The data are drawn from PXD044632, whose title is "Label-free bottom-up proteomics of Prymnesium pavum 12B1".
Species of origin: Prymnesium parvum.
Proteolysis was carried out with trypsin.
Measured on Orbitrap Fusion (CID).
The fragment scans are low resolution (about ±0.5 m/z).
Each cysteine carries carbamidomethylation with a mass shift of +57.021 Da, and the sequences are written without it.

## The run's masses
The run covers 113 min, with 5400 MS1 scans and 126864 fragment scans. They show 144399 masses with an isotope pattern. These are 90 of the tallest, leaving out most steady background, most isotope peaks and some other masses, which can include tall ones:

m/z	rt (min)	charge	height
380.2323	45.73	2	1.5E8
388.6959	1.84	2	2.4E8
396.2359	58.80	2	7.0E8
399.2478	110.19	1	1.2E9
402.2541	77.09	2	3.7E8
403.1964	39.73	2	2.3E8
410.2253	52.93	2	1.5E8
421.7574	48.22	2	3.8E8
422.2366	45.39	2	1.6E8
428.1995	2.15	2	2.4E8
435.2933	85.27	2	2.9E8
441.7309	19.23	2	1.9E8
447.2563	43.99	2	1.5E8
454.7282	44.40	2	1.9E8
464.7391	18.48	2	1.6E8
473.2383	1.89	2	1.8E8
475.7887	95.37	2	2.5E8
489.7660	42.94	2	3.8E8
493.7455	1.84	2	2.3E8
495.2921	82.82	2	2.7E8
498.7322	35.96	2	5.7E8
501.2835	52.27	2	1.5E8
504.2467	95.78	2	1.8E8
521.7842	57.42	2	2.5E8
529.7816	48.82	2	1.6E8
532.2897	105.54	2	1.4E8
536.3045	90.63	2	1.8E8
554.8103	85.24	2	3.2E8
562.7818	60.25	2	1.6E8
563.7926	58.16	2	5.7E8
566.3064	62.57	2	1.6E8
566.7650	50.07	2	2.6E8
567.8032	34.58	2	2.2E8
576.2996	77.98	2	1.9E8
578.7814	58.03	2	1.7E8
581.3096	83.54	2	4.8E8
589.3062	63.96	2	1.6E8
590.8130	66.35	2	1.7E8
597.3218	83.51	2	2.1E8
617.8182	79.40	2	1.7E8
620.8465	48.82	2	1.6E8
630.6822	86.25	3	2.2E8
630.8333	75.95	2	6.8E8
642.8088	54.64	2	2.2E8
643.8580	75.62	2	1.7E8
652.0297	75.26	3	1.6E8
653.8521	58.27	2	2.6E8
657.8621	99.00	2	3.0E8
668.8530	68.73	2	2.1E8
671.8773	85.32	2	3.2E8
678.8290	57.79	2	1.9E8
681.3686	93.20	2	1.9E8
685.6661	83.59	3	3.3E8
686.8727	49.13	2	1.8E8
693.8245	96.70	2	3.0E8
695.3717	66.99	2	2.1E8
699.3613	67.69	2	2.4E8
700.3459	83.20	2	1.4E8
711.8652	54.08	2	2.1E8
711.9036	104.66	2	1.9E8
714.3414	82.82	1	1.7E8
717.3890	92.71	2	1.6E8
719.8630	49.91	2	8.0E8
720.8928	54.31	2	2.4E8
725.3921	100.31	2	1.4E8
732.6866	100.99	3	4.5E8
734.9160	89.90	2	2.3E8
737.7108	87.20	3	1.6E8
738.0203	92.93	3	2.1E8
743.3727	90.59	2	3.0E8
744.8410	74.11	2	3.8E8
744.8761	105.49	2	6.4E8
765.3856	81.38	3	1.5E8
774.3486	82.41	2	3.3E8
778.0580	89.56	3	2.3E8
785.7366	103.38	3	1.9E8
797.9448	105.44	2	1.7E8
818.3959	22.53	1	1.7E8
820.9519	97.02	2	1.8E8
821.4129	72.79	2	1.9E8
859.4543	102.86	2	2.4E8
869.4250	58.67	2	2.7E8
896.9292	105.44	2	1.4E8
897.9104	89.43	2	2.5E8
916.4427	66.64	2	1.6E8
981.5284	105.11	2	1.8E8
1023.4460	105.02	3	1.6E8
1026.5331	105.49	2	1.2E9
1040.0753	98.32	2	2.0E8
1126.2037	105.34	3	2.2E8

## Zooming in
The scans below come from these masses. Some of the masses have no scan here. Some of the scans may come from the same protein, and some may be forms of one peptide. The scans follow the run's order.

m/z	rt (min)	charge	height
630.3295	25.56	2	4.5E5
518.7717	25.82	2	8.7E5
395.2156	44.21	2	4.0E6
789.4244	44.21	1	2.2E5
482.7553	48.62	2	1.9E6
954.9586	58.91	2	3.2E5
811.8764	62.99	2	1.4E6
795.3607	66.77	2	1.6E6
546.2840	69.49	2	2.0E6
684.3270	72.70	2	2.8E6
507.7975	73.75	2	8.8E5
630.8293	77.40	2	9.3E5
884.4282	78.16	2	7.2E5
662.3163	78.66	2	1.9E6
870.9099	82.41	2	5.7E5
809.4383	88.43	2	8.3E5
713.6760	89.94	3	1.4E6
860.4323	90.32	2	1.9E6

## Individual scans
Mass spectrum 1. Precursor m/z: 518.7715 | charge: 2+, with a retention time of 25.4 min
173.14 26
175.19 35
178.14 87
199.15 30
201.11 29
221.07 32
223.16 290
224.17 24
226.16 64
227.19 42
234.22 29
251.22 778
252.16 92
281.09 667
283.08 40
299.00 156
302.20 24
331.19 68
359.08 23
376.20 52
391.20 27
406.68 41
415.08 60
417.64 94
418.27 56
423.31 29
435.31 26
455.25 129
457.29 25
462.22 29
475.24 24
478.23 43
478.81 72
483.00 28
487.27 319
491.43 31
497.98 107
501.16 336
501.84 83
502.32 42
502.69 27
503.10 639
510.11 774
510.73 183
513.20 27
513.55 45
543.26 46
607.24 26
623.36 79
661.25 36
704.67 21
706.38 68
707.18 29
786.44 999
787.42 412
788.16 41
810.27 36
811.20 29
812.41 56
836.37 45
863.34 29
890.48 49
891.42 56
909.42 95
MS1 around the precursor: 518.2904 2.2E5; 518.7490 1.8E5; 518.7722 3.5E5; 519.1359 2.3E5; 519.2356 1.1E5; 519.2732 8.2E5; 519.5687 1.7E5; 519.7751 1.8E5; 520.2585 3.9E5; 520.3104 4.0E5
Best match: HLPVVDNDK (prob. 0.90)
Protein: CBS domain-containing protein (AB1Y20_004148, A0AB34J731)
Peaks accounted for:
y7: 786.44
b2: 251.22
precursor-18^2+: 510.11
y7 13C: 787.42
a2: 223.16
precursor-17^2+: 510.73
y3: 376.20
b8: 890.48
b6: 661.25

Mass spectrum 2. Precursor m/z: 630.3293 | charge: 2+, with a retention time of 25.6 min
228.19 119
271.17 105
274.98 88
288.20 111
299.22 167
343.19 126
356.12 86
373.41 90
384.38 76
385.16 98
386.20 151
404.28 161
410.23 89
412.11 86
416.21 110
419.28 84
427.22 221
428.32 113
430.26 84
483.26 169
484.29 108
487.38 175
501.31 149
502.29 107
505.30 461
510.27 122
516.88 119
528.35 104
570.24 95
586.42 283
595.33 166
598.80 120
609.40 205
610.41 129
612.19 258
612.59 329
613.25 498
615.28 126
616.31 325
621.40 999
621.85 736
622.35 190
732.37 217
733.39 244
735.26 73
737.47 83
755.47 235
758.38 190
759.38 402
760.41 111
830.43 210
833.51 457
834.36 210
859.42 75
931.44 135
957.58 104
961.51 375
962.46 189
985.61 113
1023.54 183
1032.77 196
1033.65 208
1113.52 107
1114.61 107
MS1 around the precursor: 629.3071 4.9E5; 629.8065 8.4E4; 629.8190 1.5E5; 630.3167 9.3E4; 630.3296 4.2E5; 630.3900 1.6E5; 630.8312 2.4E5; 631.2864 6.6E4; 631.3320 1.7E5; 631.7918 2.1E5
Best match: AGVAQTVQTEQK (prob. 0.99)
Protein: Structural maintenance of chromosomes protein 5 (AB1Y20_013974, A0AB34IH05)
Peaks accounted for:
precursor-18^2+: 621.40
y4: 505.30
y7: 833.51
y8: 961.51
y5-17: 616.31
b8: 755.47
b5: 427.22
y6: 732.37
y7 13C: 834.36
b7-18: 609.40
y8 13C: 962.46
b4: 299.22
y3: 404.28
y3-18: 386.20
b6-18: 510.27
y9^2+: 516.88
b3: 228.19
b10: 985.61
y10-17: 1114.61
b11: 1113.52
a4: 271.17
a10: 957.58
b6: 528.35
b5-17: 410.23
b8-18: 737.47

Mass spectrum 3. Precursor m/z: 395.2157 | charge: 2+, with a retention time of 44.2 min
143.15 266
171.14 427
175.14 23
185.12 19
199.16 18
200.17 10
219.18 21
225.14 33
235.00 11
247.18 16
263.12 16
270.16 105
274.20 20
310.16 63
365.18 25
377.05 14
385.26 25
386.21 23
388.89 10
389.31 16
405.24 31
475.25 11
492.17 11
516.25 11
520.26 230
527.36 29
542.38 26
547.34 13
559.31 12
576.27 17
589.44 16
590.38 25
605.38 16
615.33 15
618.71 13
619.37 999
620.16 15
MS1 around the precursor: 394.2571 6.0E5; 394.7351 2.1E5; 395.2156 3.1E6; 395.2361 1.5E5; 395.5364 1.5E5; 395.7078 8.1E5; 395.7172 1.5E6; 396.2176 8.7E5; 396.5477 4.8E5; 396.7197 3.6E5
Best match: AVVDMVR (prob. 0.99)
Protein: CBS domain-containing protein (AB1Y20_004148, A0AB34J731)
Peaks accounted for:
y5: 619.37
b2: 171.14
a2: 143.15
y4: 520.26
b3: 270.16
y5^2+: 310.16
y3: 405.24
b4: 385.26
y1: 175.14

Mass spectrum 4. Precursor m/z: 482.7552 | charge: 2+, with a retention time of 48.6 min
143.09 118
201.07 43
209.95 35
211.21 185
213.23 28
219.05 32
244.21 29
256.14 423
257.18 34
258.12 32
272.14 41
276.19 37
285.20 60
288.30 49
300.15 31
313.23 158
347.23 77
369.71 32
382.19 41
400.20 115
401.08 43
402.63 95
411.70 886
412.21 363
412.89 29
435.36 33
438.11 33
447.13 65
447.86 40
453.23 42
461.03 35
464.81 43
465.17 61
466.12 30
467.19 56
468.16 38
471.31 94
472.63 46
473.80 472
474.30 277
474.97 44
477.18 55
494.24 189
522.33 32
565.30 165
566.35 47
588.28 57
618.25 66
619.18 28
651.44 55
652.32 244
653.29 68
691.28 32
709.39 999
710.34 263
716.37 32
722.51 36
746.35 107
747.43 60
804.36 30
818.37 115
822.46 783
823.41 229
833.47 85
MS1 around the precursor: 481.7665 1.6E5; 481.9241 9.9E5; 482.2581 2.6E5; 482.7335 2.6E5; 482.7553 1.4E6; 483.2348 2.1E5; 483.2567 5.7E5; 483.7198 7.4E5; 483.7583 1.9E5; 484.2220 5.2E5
Best match: AALGSAFAEK (prob. 0.99)
Protein: Phosphotransferase (AB1Y20_009144, A0AB34JZI5)
Peaks accounted for:
y7: 709.39
y8^2+: 411.70
y8: 822.46
precursor-18^2+: 473.80
b3: 256.14
y7 13C: 710.34
y6: 652.32
y8 13C: 823.41
y4: 494.24
y5: 565.30
b4: 313.23
b2: 143.09
b5: 400.20
b9: 818.37
b6: 471.31
y3: 347.23
y6 13C: 653.29
b7: 618.25
a4: 285.20
y5 13C: 566.35
b5 13C: 401.08
b6-18: 453.23
b5-18: 382.19
y2: 276.19
y7-18: 691.28
y8-18: 804.36
b7 13C: 619.18

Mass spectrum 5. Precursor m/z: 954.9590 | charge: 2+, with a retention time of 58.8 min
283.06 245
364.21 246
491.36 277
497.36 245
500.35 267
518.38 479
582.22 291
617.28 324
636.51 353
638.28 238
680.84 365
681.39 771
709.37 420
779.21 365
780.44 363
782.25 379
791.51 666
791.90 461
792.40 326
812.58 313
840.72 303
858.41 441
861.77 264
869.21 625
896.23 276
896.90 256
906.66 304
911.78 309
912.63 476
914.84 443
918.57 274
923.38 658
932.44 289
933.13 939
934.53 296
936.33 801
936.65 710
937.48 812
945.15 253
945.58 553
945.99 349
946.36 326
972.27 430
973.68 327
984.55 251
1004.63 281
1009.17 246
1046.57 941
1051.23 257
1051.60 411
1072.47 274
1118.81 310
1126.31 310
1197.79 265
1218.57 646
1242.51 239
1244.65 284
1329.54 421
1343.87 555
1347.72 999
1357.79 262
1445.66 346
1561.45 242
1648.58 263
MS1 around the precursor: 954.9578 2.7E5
Best match: LM(ox)STIEGDTSPNLSATQK (prob. 0.90)
Protein: Phosphotransferase (AB1Y20_009144, A0AB34JZI5)
Peaks accounted for:
y13: 1347.72
y10: 1046.57
y12: 1218.57
y9: 945.58
y8: 858.41
b10: 1051.60
precursor-18^2+: 945.99
b12-18: 1244.65
y16: 1648.58
b13-18: 1357.79

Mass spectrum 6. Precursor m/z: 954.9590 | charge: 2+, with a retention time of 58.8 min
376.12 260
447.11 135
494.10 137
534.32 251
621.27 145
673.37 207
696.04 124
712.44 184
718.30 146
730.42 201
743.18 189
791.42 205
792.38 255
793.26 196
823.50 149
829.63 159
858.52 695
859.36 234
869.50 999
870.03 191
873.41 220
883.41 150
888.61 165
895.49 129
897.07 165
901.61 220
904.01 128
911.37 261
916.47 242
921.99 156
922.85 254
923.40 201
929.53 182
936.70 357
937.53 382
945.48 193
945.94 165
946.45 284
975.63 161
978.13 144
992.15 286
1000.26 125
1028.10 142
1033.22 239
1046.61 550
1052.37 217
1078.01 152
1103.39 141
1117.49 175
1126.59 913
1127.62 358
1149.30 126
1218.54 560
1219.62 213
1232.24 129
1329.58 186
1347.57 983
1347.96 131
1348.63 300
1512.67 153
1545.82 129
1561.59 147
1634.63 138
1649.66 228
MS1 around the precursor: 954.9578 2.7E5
Same precursor as scan 5 and at about the same time. Recurring here: scan 5's y8, y9, y10, y12 and y13.
Best match: LM(ox)STIEGDTSPNLSATQK (prob. 0.99)
Protein: Phosphotransferase (AB1Y20_009144, A0AB34JZI5)
Peaks accounted for:
y13: 1347.57
y8: 858.52
y12: 1218.54
y10: 1046.61
y3: 376.12
y5: 534.32
y8 13C: 859.36
y12 13C: 1219.62
b6-18: 673.37
b7-18: 730.42
y9: 945.48
y13-18: 1329.58
precursor-18^2+: 945.94
y15: 1561.59
b16: 1634.63
y4: 447.11

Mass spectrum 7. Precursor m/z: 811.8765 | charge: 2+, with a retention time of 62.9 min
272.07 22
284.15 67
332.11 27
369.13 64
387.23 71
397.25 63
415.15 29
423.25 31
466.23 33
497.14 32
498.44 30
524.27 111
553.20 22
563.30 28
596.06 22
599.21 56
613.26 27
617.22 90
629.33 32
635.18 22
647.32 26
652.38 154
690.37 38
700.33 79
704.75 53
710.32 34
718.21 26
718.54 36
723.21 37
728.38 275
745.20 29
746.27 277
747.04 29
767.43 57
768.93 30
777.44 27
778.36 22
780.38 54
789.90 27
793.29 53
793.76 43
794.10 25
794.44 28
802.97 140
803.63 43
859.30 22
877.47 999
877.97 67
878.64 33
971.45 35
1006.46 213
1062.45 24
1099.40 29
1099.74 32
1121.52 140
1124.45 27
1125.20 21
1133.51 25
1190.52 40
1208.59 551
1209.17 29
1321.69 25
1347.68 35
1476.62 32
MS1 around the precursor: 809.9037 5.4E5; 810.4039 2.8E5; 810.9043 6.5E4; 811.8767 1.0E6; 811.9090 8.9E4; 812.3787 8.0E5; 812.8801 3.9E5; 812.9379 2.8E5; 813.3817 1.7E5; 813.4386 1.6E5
Best match: VDSISDEPGAQTFEK (prob. 0.99)
Protein: Phosphotransferase (AB1Y20_009144, A0AB34JZI5)
Peaks accounted for:
y8: 877.47
y11: 1208.59
b7: 746.27
b7-18: 728.38
y9: 1006.46
y5: 652.38
y10: 1121.52
precursor-18^2+: 802.97
y4: 524.27
b6: 617.22
a4: 387.23
b3-18: 284.15
b4-18: 397.25
b6-18: 599.21
y7: 780.38
y11-18: 1190.52
b10: 971.45
b13: 1347.68
b14: 1476.62
y3: 423.25
b11: 1099.40
b4: 415.15
y12: 1321.69

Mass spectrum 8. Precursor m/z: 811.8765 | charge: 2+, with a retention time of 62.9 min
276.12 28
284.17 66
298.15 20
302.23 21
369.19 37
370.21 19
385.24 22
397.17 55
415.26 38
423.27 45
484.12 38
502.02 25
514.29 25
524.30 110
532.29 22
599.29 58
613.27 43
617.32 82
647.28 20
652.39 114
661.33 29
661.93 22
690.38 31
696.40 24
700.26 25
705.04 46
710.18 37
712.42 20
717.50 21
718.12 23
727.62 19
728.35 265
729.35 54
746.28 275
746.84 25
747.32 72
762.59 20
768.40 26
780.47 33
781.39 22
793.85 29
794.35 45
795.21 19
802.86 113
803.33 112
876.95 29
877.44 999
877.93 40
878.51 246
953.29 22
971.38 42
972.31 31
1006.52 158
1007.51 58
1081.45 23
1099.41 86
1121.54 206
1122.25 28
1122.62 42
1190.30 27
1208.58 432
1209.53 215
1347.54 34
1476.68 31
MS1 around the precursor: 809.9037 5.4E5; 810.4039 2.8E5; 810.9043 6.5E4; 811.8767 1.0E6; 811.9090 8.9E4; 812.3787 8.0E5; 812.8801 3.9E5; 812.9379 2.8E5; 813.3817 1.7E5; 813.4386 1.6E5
The same precursor as scan 7 and at about the same time. Recurring here: scan 7's y3, y4, y5, y7, y8, y9, y10 and y11.
Best match: VDSISDEPGAQTFEK (prob. 0.99)
Protein: Phosphotransferase (AB1Y20_009144, A0AB34JZI5)
Peaks accounted for:
y8: 877.44
y11: 1208.58
b7: 746.28
b7-18: 728.35
y11 13C: 1209.53
y10: 1121.54
y9: 1006.52
y5: 652.39
precursor-18^2+: 802.86
y4: 524.30
b11: 1099.41
b6: 617.32
b3-18: 284.17
b6-18: 599.29
y9 13C: 1007.51
b4-18: 397.17
b7-18 13C: 729.35
y13^2+: 705.04
y3: 423.27
b10: 971.38
b4: 415.26
b13: 1347.54
y7: 780.47
b10 13C: 972.31
b14: 1476.68
y12^2+: 661.33
y2: 276.12
b11-18: 1081.45
b3: 302.23

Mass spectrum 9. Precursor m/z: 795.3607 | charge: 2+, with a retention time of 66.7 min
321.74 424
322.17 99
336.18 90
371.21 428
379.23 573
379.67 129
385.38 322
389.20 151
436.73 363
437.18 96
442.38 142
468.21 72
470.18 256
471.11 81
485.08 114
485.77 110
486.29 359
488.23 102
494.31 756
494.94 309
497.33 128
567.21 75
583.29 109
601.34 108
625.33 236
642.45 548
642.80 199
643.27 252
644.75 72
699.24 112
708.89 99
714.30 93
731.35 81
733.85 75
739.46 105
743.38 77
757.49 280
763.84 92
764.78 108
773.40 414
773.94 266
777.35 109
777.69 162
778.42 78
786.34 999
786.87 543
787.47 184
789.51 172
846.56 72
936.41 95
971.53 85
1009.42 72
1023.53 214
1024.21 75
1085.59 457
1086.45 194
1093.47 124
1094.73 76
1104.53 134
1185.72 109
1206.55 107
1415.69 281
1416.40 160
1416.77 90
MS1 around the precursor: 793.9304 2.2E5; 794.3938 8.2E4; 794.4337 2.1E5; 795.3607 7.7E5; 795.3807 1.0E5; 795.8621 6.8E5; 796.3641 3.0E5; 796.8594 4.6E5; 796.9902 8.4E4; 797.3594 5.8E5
Best match: (ac)-MNTVDDDDRTPLR (prob. 0.99)
Protein: NAD-dependent epimerase/dehydratase domain-containing protein (AB1Y20_001196, A0AB34K807)
Peaks accounted for:
precursor-18^2+: 786.34
y8^2+: 494.31
y6^2+: 379.23
y5: 642.45
y9-17: 1085.59
b3-18: 371.21
y7^2+: 436.73
y4: 486.29
y3: 385.38
b12: 1415.69
y6: 757.49
b4-18: 470.18
b3: 389.20
b9: 1104.53
y10^2+: 601.34
y6-18: 739.46
b4: 488.23
y12: 1416.77
b4-18 13C: 471.11
y4-18: 468.21

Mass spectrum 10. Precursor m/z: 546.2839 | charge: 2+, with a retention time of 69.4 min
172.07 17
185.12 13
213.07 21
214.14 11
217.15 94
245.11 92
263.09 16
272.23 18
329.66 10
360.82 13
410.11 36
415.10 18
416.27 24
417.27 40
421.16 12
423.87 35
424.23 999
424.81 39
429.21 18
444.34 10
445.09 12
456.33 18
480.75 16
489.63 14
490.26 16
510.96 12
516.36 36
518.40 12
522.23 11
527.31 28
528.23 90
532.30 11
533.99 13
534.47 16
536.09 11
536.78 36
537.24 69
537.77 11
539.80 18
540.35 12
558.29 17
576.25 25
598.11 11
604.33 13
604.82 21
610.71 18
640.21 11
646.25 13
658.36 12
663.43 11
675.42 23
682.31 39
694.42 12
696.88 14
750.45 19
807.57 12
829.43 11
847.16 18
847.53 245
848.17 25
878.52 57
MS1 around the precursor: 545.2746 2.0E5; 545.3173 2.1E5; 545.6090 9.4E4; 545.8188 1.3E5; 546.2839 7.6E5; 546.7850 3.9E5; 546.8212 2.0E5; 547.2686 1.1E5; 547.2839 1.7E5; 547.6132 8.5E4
Best match: MLPSFVNQR (prob. 0.99)
Protein: Phosphotransferase (AB1Y20_009144, A0AB34JZI5)
Peaks accounted for:
y7^2+: 424.23
y7: 847.53
a2: 217.15
b2: 245.11
precursor-18^2+: 537.24
y3: 417.27
y4: 516.36
b5: 576.25
b6: 675.42

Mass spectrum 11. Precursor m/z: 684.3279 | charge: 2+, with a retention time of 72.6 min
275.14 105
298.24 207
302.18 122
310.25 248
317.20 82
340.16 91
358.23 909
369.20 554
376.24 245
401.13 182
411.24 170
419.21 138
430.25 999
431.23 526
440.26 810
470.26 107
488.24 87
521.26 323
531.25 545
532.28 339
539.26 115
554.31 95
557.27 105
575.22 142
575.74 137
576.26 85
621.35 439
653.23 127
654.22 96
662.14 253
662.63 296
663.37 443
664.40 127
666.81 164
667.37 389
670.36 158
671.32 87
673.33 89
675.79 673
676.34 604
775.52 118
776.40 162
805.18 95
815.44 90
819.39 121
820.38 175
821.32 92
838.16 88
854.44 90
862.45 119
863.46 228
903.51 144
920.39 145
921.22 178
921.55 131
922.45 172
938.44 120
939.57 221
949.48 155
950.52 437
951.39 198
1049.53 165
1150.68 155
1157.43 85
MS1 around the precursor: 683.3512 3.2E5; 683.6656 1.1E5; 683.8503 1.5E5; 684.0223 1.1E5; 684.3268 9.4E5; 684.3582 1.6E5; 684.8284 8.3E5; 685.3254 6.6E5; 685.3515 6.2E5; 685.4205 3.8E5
Best match: SMTVSSIMTPADK (prob. 0.99)
Protein: CBS domain-containing protein (AB1Y20_004148, A0AB34J731)
Peaks accounted for:
y4: 430.25
precursor-18^2+: 675.79
y5: 531.25
y6: 662.14
b4-18: 401.13
y9: 949.48
b9-18: 920.39
b6-18 or y11^2+: 575.22
b4: 419.21
b3-18: 302.18
b8-18: 819.39
b9: 938.44
y8: 862.45
y7: 775.52
b5-18: 488.24

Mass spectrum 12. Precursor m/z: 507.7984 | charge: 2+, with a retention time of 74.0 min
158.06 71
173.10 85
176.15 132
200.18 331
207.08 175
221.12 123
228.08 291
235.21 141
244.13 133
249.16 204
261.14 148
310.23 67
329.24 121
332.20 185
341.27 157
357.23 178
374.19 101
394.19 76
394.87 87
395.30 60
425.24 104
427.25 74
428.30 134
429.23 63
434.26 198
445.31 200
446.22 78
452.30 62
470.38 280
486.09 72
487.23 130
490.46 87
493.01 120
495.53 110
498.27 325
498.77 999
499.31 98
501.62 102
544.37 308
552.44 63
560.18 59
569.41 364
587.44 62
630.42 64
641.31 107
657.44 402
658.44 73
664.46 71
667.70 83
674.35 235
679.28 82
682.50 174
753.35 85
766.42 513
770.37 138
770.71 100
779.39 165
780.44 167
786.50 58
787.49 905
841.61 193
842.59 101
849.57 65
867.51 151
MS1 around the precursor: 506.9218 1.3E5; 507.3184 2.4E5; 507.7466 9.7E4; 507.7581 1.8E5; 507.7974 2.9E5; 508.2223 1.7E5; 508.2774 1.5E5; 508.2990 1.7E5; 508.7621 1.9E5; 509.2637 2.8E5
Best match: NILSNVINK (prob. 0.98)
Protein: NAD-dependent epimerase/dehydratase domain-containing protein (AB1Y20_001196, A0AB34K807)
Peaks accounted for:
precursor-18^2+: 498.77
y7: 787.49
a2: 200.18
b2: 228.08
y6: 674.35
y3-17: 357.23
b3: 341.27
y2: 261.14
b4: 428.30
y2-17: 244.13
b6: 641.31
y3: 374.19
y7^2+: 394.19
y5: 587.44

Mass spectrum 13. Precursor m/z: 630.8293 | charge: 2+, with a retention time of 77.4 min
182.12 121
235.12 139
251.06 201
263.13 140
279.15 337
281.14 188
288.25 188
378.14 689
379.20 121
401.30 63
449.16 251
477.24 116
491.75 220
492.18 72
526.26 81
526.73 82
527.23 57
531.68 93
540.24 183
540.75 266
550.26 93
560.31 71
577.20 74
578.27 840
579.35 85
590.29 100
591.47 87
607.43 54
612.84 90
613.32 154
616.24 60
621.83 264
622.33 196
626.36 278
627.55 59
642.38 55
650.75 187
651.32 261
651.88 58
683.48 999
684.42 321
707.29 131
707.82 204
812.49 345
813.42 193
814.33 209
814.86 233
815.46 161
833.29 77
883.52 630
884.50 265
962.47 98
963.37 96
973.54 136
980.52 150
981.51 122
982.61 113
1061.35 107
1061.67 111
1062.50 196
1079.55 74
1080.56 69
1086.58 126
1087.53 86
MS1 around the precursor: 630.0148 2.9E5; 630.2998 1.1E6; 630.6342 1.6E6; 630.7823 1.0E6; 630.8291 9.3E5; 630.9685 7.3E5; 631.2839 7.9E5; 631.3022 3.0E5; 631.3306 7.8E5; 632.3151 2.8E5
Best match: not identified

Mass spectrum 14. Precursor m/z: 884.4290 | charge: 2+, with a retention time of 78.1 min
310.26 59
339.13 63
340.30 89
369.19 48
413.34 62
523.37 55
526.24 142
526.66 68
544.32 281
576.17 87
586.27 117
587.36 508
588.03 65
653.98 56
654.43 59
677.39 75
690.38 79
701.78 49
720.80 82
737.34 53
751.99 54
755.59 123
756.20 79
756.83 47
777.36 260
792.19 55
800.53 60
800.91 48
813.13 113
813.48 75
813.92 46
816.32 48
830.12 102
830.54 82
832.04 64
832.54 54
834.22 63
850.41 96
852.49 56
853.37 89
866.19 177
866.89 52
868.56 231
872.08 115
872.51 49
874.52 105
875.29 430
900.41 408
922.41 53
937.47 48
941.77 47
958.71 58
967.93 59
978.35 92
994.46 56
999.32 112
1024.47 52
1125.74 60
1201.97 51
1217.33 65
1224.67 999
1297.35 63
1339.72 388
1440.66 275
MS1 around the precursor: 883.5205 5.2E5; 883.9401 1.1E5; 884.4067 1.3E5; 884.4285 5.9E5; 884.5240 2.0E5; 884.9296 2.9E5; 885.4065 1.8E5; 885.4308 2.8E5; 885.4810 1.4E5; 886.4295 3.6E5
Best match: LTITDPQVSGGFSSACK (prob. 0.99)
Protein: Phosphotransferase (AB1Y20_009144, A0AB34JZI5)
Peaks accounted for:
y12: 1224.67
precursor-18^2+: 875.29
y9: 900.41
y13: 1339.72
b5: 544.32
y14: 1440.66
y15^2+: 777.36
b8: 868.56
b5-18: 526.24
y8: 813.13
y10: 999.32
b8-18: 850.41
y14^2+: 720.80
y7: 756.20
b3-18: 310.26
b10-18: 994.46
b9-18: 937.47

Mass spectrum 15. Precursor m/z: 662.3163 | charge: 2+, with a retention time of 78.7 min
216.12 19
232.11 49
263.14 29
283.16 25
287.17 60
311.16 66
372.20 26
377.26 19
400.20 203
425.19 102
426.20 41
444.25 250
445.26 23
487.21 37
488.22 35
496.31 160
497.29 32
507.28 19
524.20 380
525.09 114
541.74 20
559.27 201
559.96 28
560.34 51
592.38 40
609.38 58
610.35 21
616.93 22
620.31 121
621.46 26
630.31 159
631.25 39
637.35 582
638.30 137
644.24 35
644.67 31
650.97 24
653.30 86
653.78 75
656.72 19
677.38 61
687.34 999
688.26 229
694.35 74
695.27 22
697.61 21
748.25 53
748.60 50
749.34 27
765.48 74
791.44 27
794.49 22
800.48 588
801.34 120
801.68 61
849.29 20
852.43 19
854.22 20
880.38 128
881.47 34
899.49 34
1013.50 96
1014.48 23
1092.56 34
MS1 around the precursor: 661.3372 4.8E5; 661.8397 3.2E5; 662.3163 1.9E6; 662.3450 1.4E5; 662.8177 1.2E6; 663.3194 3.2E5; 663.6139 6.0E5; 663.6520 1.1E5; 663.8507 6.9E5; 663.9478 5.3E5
Best match: YFNVIGADPDGR (prob. 0.99)
Protein: NAD-dependent epimerase/dehydratase domain-containing protein (AB1Y20_001196, A0AB34K807)
Peaks accounted for:
y7: 687.34
y8: 800.48
b5: 637.35
b4: 524.20
y4: 444.25
y7 13C: 688.26
y5: 559.27
a4: 496.31
y6: 630.31
b5 13C: 638.30
b8: 880.38
b5-17: 620.31
y8 13C: 801.34
b4 13C: 525.09
b3: 425.19
y10: 1013.50
precursor-18^2+: 653.30
b6: 694.35
b7: 765.48
b2: 311.16
b6-17: 677.38
a5: 609.38
y2: 232.11
y6 13C: 631.25
y9: 899.49
b10: 1092.56
b5-17 13C: 621.46
a2: 283.16
y4 13C: 445.26
y10 13C: 1014.48
b6 13C: 695.27
b4-17: 507.28

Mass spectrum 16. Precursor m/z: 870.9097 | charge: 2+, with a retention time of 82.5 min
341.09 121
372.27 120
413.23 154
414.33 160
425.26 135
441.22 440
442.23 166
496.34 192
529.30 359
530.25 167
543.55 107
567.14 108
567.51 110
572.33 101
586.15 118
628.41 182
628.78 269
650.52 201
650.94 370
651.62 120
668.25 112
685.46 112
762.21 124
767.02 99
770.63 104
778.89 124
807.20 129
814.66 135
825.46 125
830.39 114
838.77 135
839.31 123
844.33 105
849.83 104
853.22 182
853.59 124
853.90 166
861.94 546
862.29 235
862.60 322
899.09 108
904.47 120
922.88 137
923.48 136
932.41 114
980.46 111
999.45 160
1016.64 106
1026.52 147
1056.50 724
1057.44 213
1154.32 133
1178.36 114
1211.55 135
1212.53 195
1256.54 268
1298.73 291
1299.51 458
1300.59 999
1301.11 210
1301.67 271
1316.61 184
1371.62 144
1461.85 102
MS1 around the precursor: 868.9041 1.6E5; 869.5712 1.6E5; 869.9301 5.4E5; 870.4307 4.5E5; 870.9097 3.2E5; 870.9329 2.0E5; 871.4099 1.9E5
Best match: ALANDTVGTMEAAAYSR (prob. 0.99)
Protein: Phosphotransferase (AB1Y20_009144, A0AB34JZI5)
Peaks accounted for:
y10: 1056.50
precursor-18^2+: 861.94
b14-17: 1299.51
b14-18: 1298.73
y12^2+: 628.78
y12: 1256.54
y10 13C: 1057.44
y4: 496.34
b14: 1316.61
y9: 999.45
y13: 1371.62
y3: 425.26
b9-18: 825.46
y15^2+: 778.89
b6: 586.15
b7: 685.46
b7-17: 668.25
y5: 567.51

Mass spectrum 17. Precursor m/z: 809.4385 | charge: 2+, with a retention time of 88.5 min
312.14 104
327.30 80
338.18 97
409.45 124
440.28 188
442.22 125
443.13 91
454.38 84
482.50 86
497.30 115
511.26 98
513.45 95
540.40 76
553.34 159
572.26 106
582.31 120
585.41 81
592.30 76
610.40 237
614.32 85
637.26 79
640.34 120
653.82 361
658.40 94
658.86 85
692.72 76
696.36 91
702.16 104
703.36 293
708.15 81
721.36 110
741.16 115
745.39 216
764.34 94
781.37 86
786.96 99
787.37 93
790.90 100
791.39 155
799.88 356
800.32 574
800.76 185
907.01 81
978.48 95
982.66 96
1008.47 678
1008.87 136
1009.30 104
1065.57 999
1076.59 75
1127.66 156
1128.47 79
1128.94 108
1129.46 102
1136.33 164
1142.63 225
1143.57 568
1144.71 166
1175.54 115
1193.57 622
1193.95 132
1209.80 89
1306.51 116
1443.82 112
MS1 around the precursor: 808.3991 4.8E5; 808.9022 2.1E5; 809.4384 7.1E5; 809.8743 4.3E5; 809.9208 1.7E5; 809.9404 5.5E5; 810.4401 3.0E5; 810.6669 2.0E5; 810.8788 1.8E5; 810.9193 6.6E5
Best match: IVVIGAGPTGLCAAYR (prob. 0.99)
Protein: NAD-dependent epimerase/dehydratase domain-containing protein (AB1Y20_001196, A0AB34K807)
Peaks accounted for:
y10: 1065.57
y9: 1008.47
y12: 1193.57
precursor-18^2+: 800.32
y13^2+: 653.82
y14^2+: 703.36
b7: 610.40
y11: 1136.33
b6: 553.34
y3: 409.45
a7: 582.31
y5: 640.34
y13: 1306.51
y12-18: 1175.54
b15: 1443.82
b3: 312.14
y2: 338.18
b11: 978.48
b13: 1209.80
b5: 482.50
a5: 454.38
b7-18: 592.30

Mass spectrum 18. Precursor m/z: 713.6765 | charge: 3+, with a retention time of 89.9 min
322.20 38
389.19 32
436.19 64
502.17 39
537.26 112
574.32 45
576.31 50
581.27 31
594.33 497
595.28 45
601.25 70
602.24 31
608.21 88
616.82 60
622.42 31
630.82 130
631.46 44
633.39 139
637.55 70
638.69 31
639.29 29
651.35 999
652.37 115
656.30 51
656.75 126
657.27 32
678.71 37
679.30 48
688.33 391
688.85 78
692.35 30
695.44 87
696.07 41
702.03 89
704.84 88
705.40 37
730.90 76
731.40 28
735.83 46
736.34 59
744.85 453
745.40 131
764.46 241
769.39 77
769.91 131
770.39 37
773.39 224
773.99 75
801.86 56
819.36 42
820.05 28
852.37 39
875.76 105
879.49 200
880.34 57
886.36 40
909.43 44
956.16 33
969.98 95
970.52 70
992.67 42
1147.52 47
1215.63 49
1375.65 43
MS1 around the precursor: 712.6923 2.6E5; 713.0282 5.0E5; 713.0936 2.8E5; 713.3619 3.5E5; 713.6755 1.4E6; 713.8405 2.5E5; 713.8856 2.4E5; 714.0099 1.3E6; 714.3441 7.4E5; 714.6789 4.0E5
Best match: VTGNEAGHFYALDLGGTNFR (prob. 0.99)
Protein: Phosphotransferase (AB1Y20_009144, A0AB34JZI5)
Peaks accounted for:
y6: 651.35
y5: 594.33
b14^2+: 744.85
b13^2+: 688.33
y7: 764.46
b15^2+: 773.39
y8: 879.49
y6-18: 633.39
b12^2+: 630.82
y6 13C: 652.37
y4: 537.26
y16-18^2+ or y16-17^2+: 875.76
y18^2+: 969.98
y3: 436.19
y8 13C: 880.34
b16^2+: 801.86
y5-18: 576.31
b11: 1147.52
b11^2+: 574.32
y5 13C: 595.28
b18^2+: 909.43
b13: 1375.65
y9: 992.67
b17^2+: 852.37
y2: 322.20
y15^2+: 820.05

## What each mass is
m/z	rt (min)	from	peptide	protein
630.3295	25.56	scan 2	AGVAQTVQTEQK	Structural maintenance of chromosomes protein 5 (A0AB34IH05)
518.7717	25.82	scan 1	HLPVVDNDK	CBS domain-containing protein (A0AB34J731)
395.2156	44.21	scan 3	AVVDMVR	CBS domain-containing protein (A0AB34J731)
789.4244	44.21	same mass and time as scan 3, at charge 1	AVVDMVR	CBS domain-containing protein (A0AB34J731)
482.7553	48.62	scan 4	AALGSAFAEK	Phosphotransferase (A0AB34JZI5)
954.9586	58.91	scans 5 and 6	LM(ox)STIEGDTSPNLSATQK	Phosphotransferase (A0AB34JZI5)
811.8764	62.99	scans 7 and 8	VDSISDEPGAQTFEK	Phosphotransferase (A0AB34JZI5)
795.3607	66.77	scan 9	(ac)-MNTVDDDDRTPLR	NAD-dependent epimerase/dehydratase domain-containing protein (A0AB34K807)
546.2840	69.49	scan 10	MLPSFVNQR	Phosphotransferase (A0AB34JZI5)
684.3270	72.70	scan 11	SMTVSSIMTPADK	CBS domain-containing protein (A0AB34J731)
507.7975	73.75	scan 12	NILSNVINK	NAD-dependent epimerase/dehydratase domain-containing protein (A0AB34K807)
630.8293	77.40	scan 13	unassigned	-
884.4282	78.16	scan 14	LTITDPQVSGGFSSACK	Phosphotransferase (A0AB34JZI5)
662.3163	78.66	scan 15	YFNVIGADPDGR	NAD-dependent epimerase/dehydratase domain-containing protein (A0AB34K807)
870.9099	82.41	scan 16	ALANDTVGTMEAAAYSR	Phosphotransferase (A0AB34JZI5)
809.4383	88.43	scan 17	IVVIGAGPTGLCAAYR	NAD-dependent epimerase/dehydratase domain-containing protein (A0AB34K807)
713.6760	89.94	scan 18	VTGNEAGHFYALDLGGTNFR	Phosphotransferase (A0AB34JZI5)
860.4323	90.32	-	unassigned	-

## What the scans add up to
- Scans 1, 3 and 11: 3 peptides of CBS domain-containing protein (AB1Y20_004148, A0AB34J731). These scans cover residues 61-67, 103-115 and 139-147 of its 303 residues.
- Scans 4, 5, 6, 7, 8, 10, 14, 16 and 18: 7 peptides of Phosphotransferase (AB1Y20_009144, A0AB34JZI5). These scans cover residues 105-133, 245-261, 318-332, 345-371 and 378-395 of its 504 residues.
- Scans 9, 12, 15 and 17: 4 peptides of NAD-dependent epimerase/dehydratase domain-containing protein (AB1Y20_001196, A0AB34K807). These scans cover residues 1-13, 273-284, 467-482 and 646-654 of its 1212 residues.